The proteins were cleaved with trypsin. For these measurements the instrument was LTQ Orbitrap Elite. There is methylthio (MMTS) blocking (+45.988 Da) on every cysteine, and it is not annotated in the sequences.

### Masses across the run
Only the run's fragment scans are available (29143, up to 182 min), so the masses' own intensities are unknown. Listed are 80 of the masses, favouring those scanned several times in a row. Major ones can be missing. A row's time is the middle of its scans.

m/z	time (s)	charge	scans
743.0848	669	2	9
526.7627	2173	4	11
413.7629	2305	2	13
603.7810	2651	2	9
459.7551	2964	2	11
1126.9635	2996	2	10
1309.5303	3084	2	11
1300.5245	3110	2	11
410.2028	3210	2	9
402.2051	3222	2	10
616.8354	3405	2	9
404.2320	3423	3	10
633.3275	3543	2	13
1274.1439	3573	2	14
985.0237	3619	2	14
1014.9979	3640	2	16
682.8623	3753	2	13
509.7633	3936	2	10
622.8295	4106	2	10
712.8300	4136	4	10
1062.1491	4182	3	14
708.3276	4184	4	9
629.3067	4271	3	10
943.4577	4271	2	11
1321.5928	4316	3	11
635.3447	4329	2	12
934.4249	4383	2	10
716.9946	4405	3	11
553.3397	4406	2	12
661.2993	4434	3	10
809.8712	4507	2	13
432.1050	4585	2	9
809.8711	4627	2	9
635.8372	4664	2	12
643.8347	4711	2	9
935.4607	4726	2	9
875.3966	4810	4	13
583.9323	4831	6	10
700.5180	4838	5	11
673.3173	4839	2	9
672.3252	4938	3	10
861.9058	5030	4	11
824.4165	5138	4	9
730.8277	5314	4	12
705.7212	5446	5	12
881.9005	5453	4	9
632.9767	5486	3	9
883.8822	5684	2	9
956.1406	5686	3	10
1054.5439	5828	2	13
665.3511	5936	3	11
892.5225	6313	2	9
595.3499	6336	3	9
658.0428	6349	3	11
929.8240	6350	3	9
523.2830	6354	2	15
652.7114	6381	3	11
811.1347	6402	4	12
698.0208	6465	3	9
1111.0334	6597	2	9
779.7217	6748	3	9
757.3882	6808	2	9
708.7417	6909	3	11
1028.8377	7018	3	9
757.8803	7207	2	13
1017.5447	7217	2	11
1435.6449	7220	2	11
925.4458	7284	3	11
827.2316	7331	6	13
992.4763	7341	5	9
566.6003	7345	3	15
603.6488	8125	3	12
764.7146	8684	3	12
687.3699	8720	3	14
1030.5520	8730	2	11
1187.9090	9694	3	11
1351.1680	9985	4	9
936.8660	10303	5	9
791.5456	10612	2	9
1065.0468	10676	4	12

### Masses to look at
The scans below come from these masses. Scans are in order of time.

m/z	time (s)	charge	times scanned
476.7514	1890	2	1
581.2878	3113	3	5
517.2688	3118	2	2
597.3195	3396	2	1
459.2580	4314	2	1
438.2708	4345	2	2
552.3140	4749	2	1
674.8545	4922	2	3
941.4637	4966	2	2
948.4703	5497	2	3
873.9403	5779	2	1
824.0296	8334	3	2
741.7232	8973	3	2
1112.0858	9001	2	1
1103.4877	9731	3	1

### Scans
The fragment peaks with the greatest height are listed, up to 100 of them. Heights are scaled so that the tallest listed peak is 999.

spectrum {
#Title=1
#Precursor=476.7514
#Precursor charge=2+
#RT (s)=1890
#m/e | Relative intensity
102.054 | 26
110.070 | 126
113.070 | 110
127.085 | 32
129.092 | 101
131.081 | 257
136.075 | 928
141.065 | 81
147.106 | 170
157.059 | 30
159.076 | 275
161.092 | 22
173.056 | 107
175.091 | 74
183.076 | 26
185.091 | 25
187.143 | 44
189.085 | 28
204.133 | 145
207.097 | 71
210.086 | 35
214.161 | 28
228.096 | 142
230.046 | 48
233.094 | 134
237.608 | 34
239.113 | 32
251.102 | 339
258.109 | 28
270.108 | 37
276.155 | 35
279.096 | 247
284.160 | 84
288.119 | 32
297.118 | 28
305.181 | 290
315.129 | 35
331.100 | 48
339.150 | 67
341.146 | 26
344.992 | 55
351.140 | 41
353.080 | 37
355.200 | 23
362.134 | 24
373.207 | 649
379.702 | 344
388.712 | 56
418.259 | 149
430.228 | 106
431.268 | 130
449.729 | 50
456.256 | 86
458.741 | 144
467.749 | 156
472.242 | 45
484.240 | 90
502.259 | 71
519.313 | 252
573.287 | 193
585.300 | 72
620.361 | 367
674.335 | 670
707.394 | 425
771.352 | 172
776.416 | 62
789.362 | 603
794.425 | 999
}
Labelled peaks:
204.133	y(2)
305.181	y(3)
519.313	y(5)
620.361	y(6)
707.394	y(7)
794.425	y(8)
159.076	b(2)
776.416	y(8)-H2O
388.712	y(8)-H2O 2+
141.065	b(2)-H2O
228.096	b(3)-H2O
315.129	b(4)-H2O
131.081	a(2)
467.749	precursor-H2O 2+
373.207	TITG internal
Shortlist:
#1 GTSSTTITGK | confident

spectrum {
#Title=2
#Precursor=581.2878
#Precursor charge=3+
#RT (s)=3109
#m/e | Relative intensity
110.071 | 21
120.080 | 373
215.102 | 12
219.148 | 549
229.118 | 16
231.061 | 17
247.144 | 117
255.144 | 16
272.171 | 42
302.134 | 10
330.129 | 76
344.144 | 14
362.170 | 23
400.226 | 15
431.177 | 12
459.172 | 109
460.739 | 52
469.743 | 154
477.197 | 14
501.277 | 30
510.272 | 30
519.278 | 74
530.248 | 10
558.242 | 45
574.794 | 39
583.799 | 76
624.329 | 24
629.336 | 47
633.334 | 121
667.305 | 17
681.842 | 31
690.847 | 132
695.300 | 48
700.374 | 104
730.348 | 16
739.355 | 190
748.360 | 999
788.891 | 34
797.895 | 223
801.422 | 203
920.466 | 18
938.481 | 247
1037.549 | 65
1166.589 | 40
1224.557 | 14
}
Labelled peaks:
272.171	y(2)
400.226	y(3)
501.277	y(4)
629.336	y(5)
700.374	y(6)
801.422	y(7)
938.481	y(8)
469.743	y(8) 2+
1037.549	y(9)
519.278	y(9) 2+
1166.589	y(10)
583.799	y(10) 2+
633.334	y(11) 2+
690.847	y(12) 2+
748.360	y(13) 2+
797.895	y(14) 2+
247.144	b(2)
362.170	b(3)
477.197	b(4)
255.144	y(2)-NH3
920.466	y(8)-H2O
460.739	y(8)-H2O 2+
510.272	y(9)-H2O 2+
574.794	y(10)-H2O 2+
624.329	y(11)-H2O 2+
681.842	y(12)-H2O 2+
739.355	y(13)-H2O 2+
788.891	y(14)-H2O 2+
1224.557	b(11)-NH3
219.148	a(2)
215.102	VD internal
229.118	VE internal
231.061	DD internal
330.129	VDD internal
344.144	DVE internal
459.172	DDVE internal
110.071	H immonium
120.080	F immonium
Shortlist:
#1 FVDDVEVHTAQTQPR | confident

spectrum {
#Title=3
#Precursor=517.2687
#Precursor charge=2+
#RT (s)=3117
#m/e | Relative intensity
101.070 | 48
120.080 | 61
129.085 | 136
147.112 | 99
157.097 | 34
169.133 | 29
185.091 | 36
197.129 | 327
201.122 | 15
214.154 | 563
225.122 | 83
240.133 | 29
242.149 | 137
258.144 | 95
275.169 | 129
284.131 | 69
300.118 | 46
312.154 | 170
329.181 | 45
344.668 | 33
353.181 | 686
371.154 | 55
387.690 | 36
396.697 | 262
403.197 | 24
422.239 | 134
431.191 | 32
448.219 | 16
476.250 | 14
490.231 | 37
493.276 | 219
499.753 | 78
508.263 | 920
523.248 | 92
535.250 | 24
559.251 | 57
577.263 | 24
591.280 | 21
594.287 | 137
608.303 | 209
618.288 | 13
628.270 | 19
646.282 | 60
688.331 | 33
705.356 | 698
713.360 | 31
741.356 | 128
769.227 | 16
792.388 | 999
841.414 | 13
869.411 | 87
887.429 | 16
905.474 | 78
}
Labelled peaks:
147.112	y(1)
275.169	y(2)
422.239	y(3)
493.276	y(4)
608.303	y(5)
705.356	y(6)
353.181	y(6) 2+
792.388	y(7)
396.697	y(7) 2+
905.474	y(8)
242.149	b(2)
329.181	b(3)
887.429	b(8)
258.144	y(2)-NH3
476.250	y(4)-NH3
591.280	y(5)-NH3
688.331	y(6)-NH3
344.668	y(6)-NH3 2+
387.690	y(7)-H2O 2+
225.122	b(2)-NH3
312.154	b(3)-NH3
523.248	b(5)-H2O
594.287	b(6)-H2O
741.356	b(7)-H2O
869.411	b(8)-H2O
101.070	a(1)
214.154	a(2)
508.263	precursor-H2O 2+
157.097	SP-CO internal
185.091	SP internal
201.122	IS internal
300.118	SPD internal
371.154	SPDA internal
431.191	PDAF internal
559.251	PDAFQ internal
120.080	F immonium
Shortlist:
#1 QISPDAFQK | confident

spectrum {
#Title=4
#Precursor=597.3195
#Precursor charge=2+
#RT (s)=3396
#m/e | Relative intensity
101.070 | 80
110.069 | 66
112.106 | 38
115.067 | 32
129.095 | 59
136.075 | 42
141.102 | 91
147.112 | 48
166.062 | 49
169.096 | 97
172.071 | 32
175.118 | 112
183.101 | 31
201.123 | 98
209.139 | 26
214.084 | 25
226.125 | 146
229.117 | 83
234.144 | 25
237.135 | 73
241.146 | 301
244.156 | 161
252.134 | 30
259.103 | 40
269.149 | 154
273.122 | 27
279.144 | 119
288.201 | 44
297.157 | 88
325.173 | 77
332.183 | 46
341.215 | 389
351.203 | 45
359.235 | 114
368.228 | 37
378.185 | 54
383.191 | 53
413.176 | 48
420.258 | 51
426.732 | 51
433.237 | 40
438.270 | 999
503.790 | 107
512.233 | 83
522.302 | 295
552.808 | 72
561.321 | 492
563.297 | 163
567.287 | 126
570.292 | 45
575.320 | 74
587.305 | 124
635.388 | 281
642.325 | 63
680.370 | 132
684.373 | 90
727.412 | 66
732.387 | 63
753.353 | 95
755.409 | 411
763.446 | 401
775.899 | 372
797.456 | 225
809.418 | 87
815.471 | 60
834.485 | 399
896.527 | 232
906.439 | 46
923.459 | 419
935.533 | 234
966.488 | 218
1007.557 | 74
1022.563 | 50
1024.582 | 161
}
Labelled peaks:
175.118	y(1)
288.201	y(2)
359.235	y(3)
522.302	y(4)
635.388	y(5)
763.446	y(6)
834.485	y(7)
935.533	y(8)
1022.563	y(9)
172.071	b(3)
259.103	b(4)
906.439	b(10)
413.176	b(6)-H2O
101.070	Q immonium
136.075	Y immonium
Shortlist:
#1 GGGSTAQIYAIR | confident

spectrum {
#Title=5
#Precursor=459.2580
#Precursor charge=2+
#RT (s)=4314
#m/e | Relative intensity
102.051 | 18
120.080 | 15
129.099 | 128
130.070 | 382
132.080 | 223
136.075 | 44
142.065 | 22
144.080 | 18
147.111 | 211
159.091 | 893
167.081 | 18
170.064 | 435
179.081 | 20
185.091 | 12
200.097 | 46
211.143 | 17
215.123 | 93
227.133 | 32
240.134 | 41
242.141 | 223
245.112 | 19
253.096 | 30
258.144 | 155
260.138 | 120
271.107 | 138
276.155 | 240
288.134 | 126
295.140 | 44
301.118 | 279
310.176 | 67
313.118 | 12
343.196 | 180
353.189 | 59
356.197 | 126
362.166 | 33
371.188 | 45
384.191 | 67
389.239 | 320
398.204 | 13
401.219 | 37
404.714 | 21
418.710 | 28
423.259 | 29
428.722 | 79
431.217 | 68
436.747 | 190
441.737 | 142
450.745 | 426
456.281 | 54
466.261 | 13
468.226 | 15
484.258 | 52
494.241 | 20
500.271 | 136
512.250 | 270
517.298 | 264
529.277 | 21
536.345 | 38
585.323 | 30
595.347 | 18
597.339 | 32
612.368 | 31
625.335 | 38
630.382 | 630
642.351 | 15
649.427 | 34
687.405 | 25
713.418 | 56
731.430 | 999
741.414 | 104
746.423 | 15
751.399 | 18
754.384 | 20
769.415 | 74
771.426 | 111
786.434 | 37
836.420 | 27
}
Labelled peaks:
147.111	y(1)
276.155	y(2)
389.239	y(3)
517.298	y(4)
630.382	y(5)
731.430	y(6)
288.134	b(2)
401.219	b(3)
529.277	b(4)
258.144	y(2)-H2O
500.271	y(4)-NH3
612.368	y(5)-H2O
713.418	y(6)-H2O
512.250	b(4)-NH3
625.335	b(5)-NH3
754.384	b(6)-NH3
260.138	a(2)
450.745	precursor-NH3 2+
343.196	TIQ internal
456.281	TIQI internal
159.091	W immonium
Shortlist:
#1 WTIQIEK | fairly confident

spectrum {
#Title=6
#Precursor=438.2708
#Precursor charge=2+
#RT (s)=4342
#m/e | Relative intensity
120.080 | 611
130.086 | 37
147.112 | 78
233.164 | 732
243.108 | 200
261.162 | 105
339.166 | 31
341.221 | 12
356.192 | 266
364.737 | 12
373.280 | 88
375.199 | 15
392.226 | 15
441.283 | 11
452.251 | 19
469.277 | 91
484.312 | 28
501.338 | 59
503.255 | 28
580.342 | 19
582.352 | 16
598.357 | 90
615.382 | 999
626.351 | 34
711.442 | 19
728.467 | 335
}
Labelled peaks:
147.112	y(1)
373.280	y(3)
501.338	y(4)
615.382	y(5)
728.467	y(6)
364.737	y(6) 2+
261.162	b(2)
375.199	b(3)
503.255	b(4)
130.086	y(1)-NH3
484.312	y(4)-NH3
598.357	y(5)-NH3
711.442	y(6)-NH3
233.164	a(2)
243.108	NQ internal
356.192	INQ internal
469.277	INQL internal
120.080	F immonium
Shortlist:
#1 FINQLLK | confident

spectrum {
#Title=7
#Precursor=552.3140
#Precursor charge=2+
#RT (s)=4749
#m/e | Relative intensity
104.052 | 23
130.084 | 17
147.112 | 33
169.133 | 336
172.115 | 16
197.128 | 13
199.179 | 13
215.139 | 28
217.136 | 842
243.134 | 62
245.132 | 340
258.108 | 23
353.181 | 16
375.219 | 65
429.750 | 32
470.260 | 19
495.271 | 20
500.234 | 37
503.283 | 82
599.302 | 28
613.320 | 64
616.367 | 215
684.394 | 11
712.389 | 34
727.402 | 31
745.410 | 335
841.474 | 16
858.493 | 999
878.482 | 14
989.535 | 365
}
Labelled peaks:
147.112	y(1)
503.283	y(4)
616.367	y(5)
745.410	y(6)
858.493	y(7)
429.750	y(7) 2+
989.535	y(8)
495.271	y(8) 2+
245.132	b(2)
130.084	y(1)-NH3
727.402	y(6)-H2O
841.474	y(7)-NH3
217.136	a(2)
215.139	LE-CO internal
243.134	LE internal
258.108	QE internal
470.260	LQEV internal
500.234	ELQE internal
104.052	M immonium
Shortlist:
#1 IMLELQEVK via the M+1 peak | confident

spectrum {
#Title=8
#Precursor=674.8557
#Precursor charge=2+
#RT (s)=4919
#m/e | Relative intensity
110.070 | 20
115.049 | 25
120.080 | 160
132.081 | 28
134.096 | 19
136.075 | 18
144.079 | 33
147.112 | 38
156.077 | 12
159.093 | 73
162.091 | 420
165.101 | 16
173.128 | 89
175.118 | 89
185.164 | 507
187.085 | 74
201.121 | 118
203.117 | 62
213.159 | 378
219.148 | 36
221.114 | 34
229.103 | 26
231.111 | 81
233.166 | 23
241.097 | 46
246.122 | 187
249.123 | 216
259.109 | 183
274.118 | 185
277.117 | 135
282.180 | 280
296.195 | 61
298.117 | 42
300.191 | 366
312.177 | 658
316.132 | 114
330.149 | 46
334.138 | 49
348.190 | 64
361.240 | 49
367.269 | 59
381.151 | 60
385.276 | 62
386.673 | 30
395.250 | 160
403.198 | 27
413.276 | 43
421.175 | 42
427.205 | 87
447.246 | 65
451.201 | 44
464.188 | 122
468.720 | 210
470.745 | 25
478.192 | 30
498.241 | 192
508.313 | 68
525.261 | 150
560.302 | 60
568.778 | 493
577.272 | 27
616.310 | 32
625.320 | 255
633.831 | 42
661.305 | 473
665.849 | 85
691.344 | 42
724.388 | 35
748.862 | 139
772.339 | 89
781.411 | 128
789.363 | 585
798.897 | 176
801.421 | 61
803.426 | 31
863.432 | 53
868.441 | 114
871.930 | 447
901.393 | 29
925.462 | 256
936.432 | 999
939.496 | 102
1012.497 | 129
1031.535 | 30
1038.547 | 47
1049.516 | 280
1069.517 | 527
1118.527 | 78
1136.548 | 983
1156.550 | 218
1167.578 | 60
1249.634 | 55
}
Labelled peaks:
175.118	y(1)
312.177	y(2)
427.205	y(3)
498.241	y(4)
661.305	y(5)
789.363	y(6)
936.432	y(7)
468.720	y(7) 2+
1049.516	y(8)
525.261	y(8) 2+
1136.548	y(9)
568.778	y(9) 2+
1249.634	y(10)
625.320	y(10) 2+
213.159	b(2)
300.191	b(3)
413.276	b(4)
772.339	y(6)-NH3
386.673	y(6)-NH3 2+
1118.527	y(9)-H2O
616.310	y(10)-H2O 2+
282.180	b(3)-H2O
185.164	a(2)
665.849	precursor-H2O 2+
348.190	SLF internal
478.192	QYAD internal
110.070	H immonium
120.080	F immonium
136.075	Y immonium
Shortlist:
#1 VLSLFQYADHR | confident

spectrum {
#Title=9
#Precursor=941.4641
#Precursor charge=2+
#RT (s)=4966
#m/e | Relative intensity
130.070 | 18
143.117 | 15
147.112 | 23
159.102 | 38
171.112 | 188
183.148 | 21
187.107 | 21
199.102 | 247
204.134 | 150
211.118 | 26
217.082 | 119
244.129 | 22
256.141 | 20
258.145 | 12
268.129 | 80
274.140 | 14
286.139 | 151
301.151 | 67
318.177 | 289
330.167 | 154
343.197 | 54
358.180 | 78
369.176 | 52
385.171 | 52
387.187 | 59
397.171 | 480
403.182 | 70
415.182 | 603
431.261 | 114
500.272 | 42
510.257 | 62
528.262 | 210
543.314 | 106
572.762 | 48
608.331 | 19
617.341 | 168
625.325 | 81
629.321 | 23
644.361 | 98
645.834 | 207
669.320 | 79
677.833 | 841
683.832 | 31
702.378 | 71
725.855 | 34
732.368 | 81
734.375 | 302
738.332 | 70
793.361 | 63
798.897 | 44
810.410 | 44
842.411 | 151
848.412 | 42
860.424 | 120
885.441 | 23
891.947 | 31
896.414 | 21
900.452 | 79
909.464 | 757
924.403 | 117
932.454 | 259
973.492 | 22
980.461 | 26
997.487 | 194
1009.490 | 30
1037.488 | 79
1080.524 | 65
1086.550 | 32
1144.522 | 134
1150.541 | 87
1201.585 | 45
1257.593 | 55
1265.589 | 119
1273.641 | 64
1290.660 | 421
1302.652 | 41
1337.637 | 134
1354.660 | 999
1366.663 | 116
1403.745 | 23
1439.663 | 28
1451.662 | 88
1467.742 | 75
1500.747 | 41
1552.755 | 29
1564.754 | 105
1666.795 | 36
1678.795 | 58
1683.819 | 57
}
Labelled peaks: no assignments
Shortlist: not identified

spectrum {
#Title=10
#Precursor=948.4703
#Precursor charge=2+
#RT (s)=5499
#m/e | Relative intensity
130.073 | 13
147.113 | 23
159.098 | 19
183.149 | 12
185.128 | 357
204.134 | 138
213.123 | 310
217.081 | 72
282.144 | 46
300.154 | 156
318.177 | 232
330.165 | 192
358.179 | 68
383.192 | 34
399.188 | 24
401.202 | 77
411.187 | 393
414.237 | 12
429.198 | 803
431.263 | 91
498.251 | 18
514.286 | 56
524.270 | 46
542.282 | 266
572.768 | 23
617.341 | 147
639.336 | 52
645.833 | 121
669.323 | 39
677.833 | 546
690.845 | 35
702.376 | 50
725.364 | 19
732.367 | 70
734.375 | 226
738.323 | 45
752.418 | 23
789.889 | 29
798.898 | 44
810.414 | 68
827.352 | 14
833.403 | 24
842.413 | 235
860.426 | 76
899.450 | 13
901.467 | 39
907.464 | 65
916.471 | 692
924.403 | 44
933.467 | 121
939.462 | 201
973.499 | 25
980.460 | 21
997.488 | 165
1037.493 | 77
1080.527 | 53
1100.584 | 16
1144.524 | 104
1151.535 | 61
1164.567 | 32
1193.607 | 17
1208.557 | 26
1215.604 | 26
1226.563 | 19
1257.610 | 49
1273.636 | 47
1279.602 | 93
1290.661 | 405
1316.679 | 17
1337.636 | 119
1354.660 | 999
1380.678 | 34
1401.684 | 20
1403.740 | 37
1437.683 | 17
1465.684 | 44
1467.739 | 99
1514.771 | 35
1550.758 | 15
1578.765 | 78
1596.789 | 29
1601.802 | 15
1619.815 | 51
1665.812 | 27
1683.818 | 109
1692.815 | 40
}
Labelled peaks:
147.113	y(1)
204.134	y(2)
318.177	y(3)
431.263	y(4)
617.341	y(5)
732.367	y(6)
860.426	y(7)
997.488	y(8)
1144.524	y(9)
572.768	y(9) 2+
1257.610	y(10)
1354.660	y(11)
677.833	y(11) 2+
1467.739	y(12)
734.375	y(12) 2+
1596.789	y(13)
798.898	y(13) 2+
1683.818	y(14)
842.413	y(14) 2+
213.123	b(2)
300.154	b(3)
429.198	b(4)
542.282	b(5)
639.336	b(6)
752.418	b(7)
899.450	b(8)
1164.567	b(10)
1279.602	b(11)
1465.684	b(12)
1578.765	b(13)
789.889	b(13) 2+
1692.815	b(14)
414.237	y(4)-NH3
980.460	y(8)-NH3
1080.527	y(9)-CH4SO
1193.607	y(10)-CH4SO
1290.661	y(11)-CH4SO
1337.636	y(11)-NH3
645.833	y(11)-CH4SO 2+
669.323	y(11)-NH3 2+
1403.740	y(12)-CH4SO
702.376	y(12)-CH4SO 2+
725.364	y(12)-H2O 2+
1619.815	y(14)-CH4SO
1665.812	y(14)-H2O
810.414	y(14)-CH4SO 2+
833.403	y(14)-H2O 2+
282.144	b(3)-H2O
411.187	b(4)-H2O
524.270	b(5)-H2O
1215.604	b(11)-CH4SO
1401.684	b(12)-CH4SO
1514.771	b(13)-CH4SO
185.128	a(2)
401.202	a(4)
514.286	a(5)
1437.683	a(12)
916.471	precursor-CH4SO 2+
939.462	precursor-H2O 2+
217.081	SE internal
330.165	SEL internal
358.179	PIM(+15.99) internal
738.323	PIM(+15.99)HQD internal
Shortlist:
#1 (+26.02)-SVSELPIM(+15.99)HQDWLNGK | leaning

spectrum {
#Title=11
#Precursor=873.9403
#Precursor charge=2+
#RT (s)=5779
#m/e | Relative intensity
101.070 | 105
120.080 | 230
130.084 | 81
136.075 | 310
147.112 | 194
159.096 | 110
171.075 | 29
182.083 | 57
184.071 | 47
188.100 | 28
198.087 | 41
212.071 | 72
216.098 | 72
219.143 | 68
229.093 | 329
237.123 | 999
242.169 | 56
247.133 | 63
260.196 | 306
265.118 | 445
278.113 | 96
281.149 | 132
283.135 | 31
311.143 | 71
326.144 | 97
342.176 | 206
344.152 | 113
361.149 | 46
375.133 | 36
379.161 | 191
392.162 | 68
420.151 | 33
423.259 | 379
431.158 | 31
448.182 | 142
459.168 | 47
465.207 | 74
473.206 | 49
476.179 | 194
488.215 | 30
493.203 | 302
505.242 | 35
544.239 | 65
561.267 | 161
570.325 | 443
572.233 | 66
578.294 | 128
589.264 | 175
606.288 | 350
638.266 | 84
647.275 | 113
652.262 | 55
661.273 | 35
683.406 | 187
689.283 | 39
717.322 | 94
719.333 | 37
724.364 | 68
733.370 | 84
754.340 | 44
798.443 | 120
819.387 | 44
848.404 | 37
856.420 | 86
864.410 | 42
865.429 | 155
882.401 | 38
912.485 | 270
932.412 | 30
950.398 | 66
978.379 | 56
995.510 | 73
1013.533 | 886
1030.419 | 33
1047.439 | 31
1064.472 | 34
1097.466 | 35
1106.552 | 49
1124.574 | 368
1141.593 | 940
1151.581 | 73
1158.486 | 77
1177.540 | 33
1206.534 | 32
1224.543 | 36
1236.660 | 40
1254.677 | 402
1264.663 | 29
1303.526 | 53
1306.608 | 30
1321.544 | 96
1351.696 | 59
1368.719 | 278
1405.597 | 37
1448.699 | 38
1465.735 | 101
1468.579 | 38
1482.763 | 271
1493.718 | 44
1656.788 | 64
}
Labelled peaks:
147.112	y(1)
260.196	y(2)
423.259	y(3)
570.325	y(4)
683.406	y(5)
798.443	y(6)
912.485	y(7)
1013.533	y(8)
1141.593	y(9)
1254.677	y(10)
1368.719	y(11)
1482.763	y(12)
265.118	b(2)
379.161	b(3)
493.203	b(4)
606.288	b(5)
1064.472	b(9)
1177.540	b(10)
995.510	y(8)-H2O
1124.574	y(9)-NH3
1236.660	y(10)-H2O
1351.696	y(11)-NH3
1465.735	y(12)-NH3
733.370	y(12)-NH3 2+
361.149	b(3)-H2O
476.179	b(4)-NH3
589.264	b(5)-NH3
717.322	b(6)-NH3
932.412	b(8)-NH3
1047.439	b(9)-NH3
1306.608	b(11)-H2O
237.123	a(2)
465.207	a(4)
578.294	a(5)
865.429	precursor-NH3 2+
198.087	TN-H2O internal
216.098	TN internal
229.093	NN internal
278.113	YN internal
342.176	NNL internal
505.242	YNNL internal
101.070	Q immonium
120.080	F immonium
136.075	Y immonium
Shortlist:
#1 TYNNLQTNDIFYLK | confident

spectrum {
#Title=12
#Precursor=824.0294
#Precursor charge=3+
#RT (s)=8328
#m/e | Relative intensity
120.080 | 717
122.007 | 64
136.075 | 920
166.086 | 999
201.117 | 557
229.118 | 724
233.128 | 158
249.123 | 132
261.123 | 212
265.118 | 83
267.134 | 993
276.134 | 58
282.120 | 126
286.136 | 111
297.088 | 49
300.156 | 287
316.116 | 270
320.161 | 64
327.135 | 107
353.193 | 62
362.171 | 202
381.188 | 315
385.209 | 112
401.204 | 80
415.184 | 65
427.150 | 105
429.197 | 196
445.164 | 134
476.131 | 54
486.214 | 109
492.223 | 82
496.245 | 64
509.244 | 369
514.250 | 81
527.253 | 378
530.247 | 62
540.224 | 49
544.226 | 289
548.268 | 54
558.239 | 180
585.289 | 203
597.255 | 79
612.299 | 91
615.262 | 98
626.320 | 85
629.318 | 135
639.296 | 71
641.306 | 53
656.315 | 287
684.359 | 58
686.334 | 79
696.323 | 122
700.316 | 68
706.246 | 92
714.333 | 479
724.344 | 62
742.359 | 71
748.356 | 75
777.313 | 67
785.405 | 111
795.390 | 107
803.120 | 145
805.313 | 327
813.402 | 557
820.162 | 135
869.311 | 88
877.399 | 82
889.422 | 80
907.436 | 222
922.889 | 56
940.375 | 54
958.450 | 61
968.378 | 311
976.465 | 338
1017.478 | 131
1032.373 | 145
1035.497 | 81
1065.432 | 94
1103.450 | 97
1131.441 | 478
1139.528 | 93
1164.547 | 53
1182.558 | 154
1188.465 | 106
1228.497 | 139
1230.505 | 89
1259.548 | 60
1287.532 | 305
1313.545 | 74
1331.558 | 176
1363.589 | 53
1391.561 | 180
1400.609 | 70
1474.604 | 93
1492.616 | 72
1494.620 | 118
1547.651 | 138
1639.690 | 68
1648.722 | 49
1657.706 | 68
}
Labelled peaks:
166.086	y(1)
267.134	y(2)
527.253	y(4)
626.320	y(5)
907.436	y(8)
1035.497	y(9)
1182.558	y(10)
1331.558	y(11)
1494.620	y(12)
1657.706	y(13)
229.118	b(2)
300.156	b(3)
429.197	b(4)
544.226	b(5)
714.333	b(7)
813.402	b(8)
976.465	b(9)
1139.528	b(10)
922.889	b(16) 2+
249.123	y(2)-H2O
509.244	y(4)-H2O
889.422	y(8)-H2O
1017.478	y(9)-H2O
1164.547	y(10)-H2O
1313.545	y(11)-H2O
1639.690	y(13)-H2O
639.296	b(6)-H2O
696.323	b(7)-H2O
795.390	b(8)-H2O
958.450	b(9)-H2O
401.204	a(4)
686.334	a(7)
785.405	a(8)
233.128	PY-CO internal
261.123	PY internal
265.118	YT internal
276.134	FQ internal
282.120	GSH internal
316.116	AED internal
320.161	GVY internal
327.135	YY internal
362.171	PYT internal
381.188	GSHV internal
385.209	DLGV internal
415.184	EDLG internal
476.131	YYC internal
120.080	F immonium
136.075	Y immonium
Shortlist:
#1 VEAEDLGVYYCFQGSHVPYTF | confident

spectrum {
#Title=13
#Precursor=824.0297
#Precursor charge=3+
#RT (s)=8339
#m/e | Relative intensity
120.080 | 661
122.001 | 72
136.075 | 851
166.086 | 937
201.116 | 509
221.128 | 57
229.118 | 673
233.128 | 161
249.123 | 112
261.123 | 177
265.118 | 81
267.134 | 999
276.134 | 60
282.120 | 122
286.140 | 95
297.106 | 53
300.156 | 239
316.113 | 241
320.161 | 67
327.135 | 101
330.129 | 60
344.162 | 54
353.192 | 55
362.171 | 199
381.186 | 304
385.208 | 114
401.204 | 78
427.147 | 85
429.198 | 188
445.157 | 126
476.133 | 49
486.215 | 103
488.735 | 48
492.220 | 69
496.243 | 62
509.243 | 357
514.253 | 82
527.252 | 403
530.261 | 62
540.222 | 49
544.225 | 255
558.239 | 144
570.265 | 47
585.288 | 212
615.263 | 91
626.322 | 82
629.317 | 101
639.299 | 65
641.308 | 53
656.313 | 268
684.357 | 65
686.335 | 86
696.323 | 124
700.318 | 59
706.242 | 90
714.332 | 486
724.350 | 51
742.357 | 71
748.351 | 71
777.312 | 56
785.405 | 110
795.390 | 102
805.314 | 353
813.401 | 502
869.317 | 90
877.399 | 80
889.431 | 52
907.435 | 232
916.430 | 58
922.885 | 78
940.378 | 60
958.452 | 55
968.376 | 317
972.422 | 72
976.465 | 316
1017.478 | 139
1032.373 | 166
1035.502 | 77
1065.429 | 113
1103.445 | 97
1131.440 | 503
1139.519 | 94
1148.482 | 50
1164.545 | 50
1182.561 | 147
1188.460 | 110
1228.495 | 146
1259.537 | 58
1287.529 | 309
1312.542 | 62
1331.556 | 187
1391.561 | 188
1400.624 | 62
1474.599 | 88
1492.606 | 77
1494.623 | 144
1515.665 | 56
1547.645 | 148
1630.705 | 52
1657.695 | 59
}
Same precursor as scan 12 and at about the same time. The peaks in common include that scan's y(4), y(5), y(8), y(9), y(10), y(11), y(12) and y(13).
Labelled peaks:
166.086	y(1)
267.134	y(2)
527.252	y(4)
626.322	y(5)
907.435	y(8)
1035.502	y(9)
1182.561	y(10)
1331.556	y(11)
1494.623	y(12)
1657.695	y(13)
229.118	b(2)
300.156	b(3)
429.198	b(4)
544.225	b(5)
714.332	b(7)
813.401	b(8)
976.465	b(9)
1139.519	b(10)
922.885	b(16) 2+
972.422	b(17) 2+
249.123	y(2)-H2O
509.243	y(4)-H2O
889.431	y(8)-H2O
1017.478	y(9)-H2O
1164.545	y(10)-H2O
639.299	b(6)-H2O
696.323	b(7)-H2O
795.390	b(8)-H2O
958.452	b(9)-H2O
401.204	a(4)
686.335	a(7)
785.405	a(8)
233.128	PY-CO internal
261.123	PY internal
265.118	YT internal
276.134	FQ internal
282.120	GSH internal
286.140	DLG internal
316.113	AED internal
320.161	GVY internal
327.135	YY internal
330.129	EAE internal
344.162	PYT-H2O internal
362.171	PYT internal
385.208	DLGV internal
445.157	EAED internal
476.133	YYC internal
120.080	F immonium
136.075	Y immonium
Shortlist:
#1 VEAEDLGVYYCFQGSHVPYTF | confident

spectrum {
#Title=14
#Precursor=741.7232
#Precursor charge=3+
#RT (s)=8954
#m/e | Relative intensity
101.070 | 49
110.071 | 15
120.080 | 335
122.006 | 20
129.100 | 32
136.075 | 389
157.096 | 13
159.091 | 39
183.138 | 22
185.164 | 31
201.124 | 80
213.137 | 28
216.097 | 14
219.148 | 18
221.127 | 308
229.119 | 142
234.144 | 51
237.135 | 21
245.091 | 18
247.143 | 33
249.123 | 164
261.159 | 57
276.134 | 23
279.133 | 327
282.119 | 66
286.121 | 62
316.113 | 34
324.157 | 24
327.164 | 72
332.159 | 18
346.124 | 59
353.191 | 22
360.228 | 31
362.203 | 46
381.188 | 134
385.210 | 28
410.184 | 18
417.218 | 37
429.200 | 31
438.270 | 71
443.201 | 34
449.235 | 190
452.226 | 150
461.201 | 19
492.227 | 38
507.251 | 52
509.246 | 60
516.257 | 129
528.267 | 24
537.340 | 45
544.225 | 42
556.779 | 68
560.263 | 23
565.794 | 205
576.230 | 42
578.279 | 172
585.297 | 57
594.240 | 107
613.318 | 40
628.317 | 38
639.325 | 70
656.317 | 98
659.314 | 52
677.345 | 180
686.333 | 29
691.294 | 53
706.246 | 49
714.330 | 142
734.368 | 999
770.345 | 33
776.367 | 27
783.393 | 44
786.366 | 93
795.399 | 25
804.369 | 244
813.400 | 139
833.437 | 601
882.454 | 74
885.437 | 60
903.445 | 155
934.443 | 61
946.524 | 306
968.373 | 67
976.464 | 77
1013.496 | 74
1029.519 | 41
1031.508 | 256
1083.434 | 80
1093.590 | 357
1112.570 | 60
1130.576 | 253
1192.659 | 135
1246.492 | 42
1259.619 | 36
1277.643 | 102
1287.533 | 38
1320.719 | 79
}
Labelled peaks:
234.144	y(2)
362.203	y(3)
449.235	y(4)
578.279	y(5)
677.345	y(6)
734.368	y(7)
833.437	y(8)
417.218	y(8) 2+
946.524	y(9)
1093.590	y(10)
1192.659	y(11)
1320.719	y(12)
249.123	b(2)
594.240	b(5)
691.294	b(6)
804.369	b(7)
903.445	b(8)
1031.508	b(9)
1130.576	b(10)
1277.643	b(11)
560.263	y(5)-H2O
332.159	b(3)-H2O
461.201	b(4)-H2O
576.230	b(5)-H2O
786.366	b(7)-H2O
885.437	b(8)-H2O
1013.496	b(9)-H2O
1112.570	b(10)-H2O
1259.619	b(11)-H2O
221.127	a(2)
157.096	VG internal
201.124	VE-CO internal
216.097	SQ internal
219.148	VF-CO internal
229.119	VE internal
247.143	VF internal
261.159	FL internal
346.124	TED internal
360.228	VFL internal
385.210	VGVE internal
438.270	PIVQ internal
537.340	PIVQV internal
101.070	Q immonium
120.080	F immonium
Shortlist:
#1 TFTEDPIVQVFLVGVESQSK | confident

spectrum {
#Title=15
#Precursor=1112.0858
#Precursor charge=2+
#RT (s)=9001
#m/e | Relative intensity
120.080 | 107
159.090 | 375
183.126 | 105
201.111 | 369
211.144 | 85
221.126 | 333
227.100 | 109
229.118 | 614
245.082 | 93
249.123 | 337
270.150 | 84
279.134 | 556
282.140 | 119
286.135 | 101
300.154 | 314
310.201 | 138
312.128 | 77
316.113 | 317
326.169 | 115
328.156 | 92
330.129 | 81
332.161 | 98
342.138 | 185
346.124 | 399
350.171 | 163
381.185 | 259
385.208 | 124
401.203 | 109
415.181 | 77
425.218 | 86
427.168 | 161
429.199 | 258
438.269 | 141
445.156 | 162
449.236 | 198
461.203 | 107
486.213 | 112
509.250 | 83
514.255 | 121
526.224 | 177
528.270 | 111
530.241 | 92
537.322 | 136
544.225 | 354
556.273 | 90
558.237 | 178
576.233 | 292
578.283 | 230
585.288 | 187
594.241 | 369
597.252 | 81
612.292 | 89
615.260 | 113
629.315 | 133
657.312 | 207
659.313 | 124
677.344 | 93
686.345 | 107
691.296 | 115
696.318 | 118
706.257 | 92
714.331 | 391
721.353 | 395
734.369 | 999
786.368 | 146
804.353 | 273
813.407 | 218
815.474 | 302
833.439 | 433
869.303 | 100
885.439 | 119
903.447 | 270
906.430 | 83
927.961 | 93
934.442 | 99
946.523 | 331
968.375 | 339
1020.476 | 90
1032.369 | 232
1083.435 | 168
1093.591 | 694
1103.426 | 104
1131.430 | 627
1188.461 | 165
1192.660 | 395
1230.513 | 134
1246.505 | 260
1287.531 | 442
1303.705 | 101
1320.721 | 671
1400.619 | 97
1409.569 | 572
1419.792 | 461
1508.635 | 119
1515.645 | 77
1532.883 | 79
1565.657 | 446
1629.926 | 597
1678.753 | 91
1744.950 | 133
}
Same neutral mass as scan 14, in a different charge state. Shared peaks include scan 14's y(5), y(6), y(7), y(8), y(9), y(10), y(11) and y(12).
Labelled peaks:
449.236	y(4)
578.283	y(5)
677.344	y(6)
734.369	y(7)
833.439	y(8)
946.523	y(9)
1093.591	y(10)
1192.660	y(11)
1320.721	y(12)
1419.792	y(13)
1532.883	y(14)
1629.926	y(15)
815.474	y(15) 2+
1744.950	y(16)
249.123	b(2)
350.171	b(3)
594.241	b(5)
691.296	b(6)
903.447	b(8)
1303.705	y(12)-NH3
332.161	b(3)-H2O
461.203	b(4)-H2O
576.233	b(5)-H2O
786.368	b(7)-H2O
885.439	b(8)-H2O
221.126	a(2)
346.124	TED internal
385.208	VGVE internal
438.269	PIVQ internal
120.080	F immonium
Shortlist:
#1 TFTEDPIVQVFLVGVESQSK | confident

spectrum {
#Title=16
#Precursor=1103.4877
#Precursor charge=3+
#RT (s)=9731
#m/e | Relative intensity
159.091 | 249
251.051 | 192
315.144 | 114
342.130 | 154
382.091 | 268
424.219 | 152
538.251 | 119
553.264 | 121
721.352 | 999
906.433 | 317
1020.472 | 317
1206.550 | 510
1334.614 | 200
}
Labelled peaks:
424.219	y(3)
553.264	y(4)
721.352	y(6)
906.433	y(8)
1020.472	y(9)
1206.550	y(10)
1334.614	y(11)
251.051	b(2)
382.091	b(3)
315.144	WQ internal
342.130	PED internal
159.091	W immonium
Shortlist:
#1 TCMITDFFPEDITVEWQWNGQPAENYK | fairly confident

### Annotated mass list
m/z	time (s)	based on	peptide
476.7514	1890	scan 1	GTSSTTITGK
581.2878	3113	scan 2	FVDDVEVHTAQTQPR
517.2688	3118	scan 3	QISPDAFQK
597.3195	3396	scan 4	GGGSTAQIYAIR
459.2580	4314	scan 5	WTIQIEK
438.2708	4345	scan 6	FINQLLK
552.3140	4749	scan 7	IMLELQEVK via the M+1 peak
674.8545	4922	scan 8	VLSLFQYADHR
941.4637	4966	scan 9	unknown
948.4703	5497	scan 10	(+26.02)-SVSELPIM(+15.99)HQDWLNGK (uncertain)
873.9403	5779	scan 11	TYNNLQTNDIFYLK
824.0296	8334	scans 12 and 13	VEAEDLGVYYCFQGSHVPYTF
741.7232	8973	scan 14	TFTEDPIVQVFLVGVESQSK
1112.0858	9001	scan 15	TFTEDPIVQVFLVGVESQSK
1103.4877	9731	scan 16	TCMITDFFPEDITVEWQWNGQPAENYK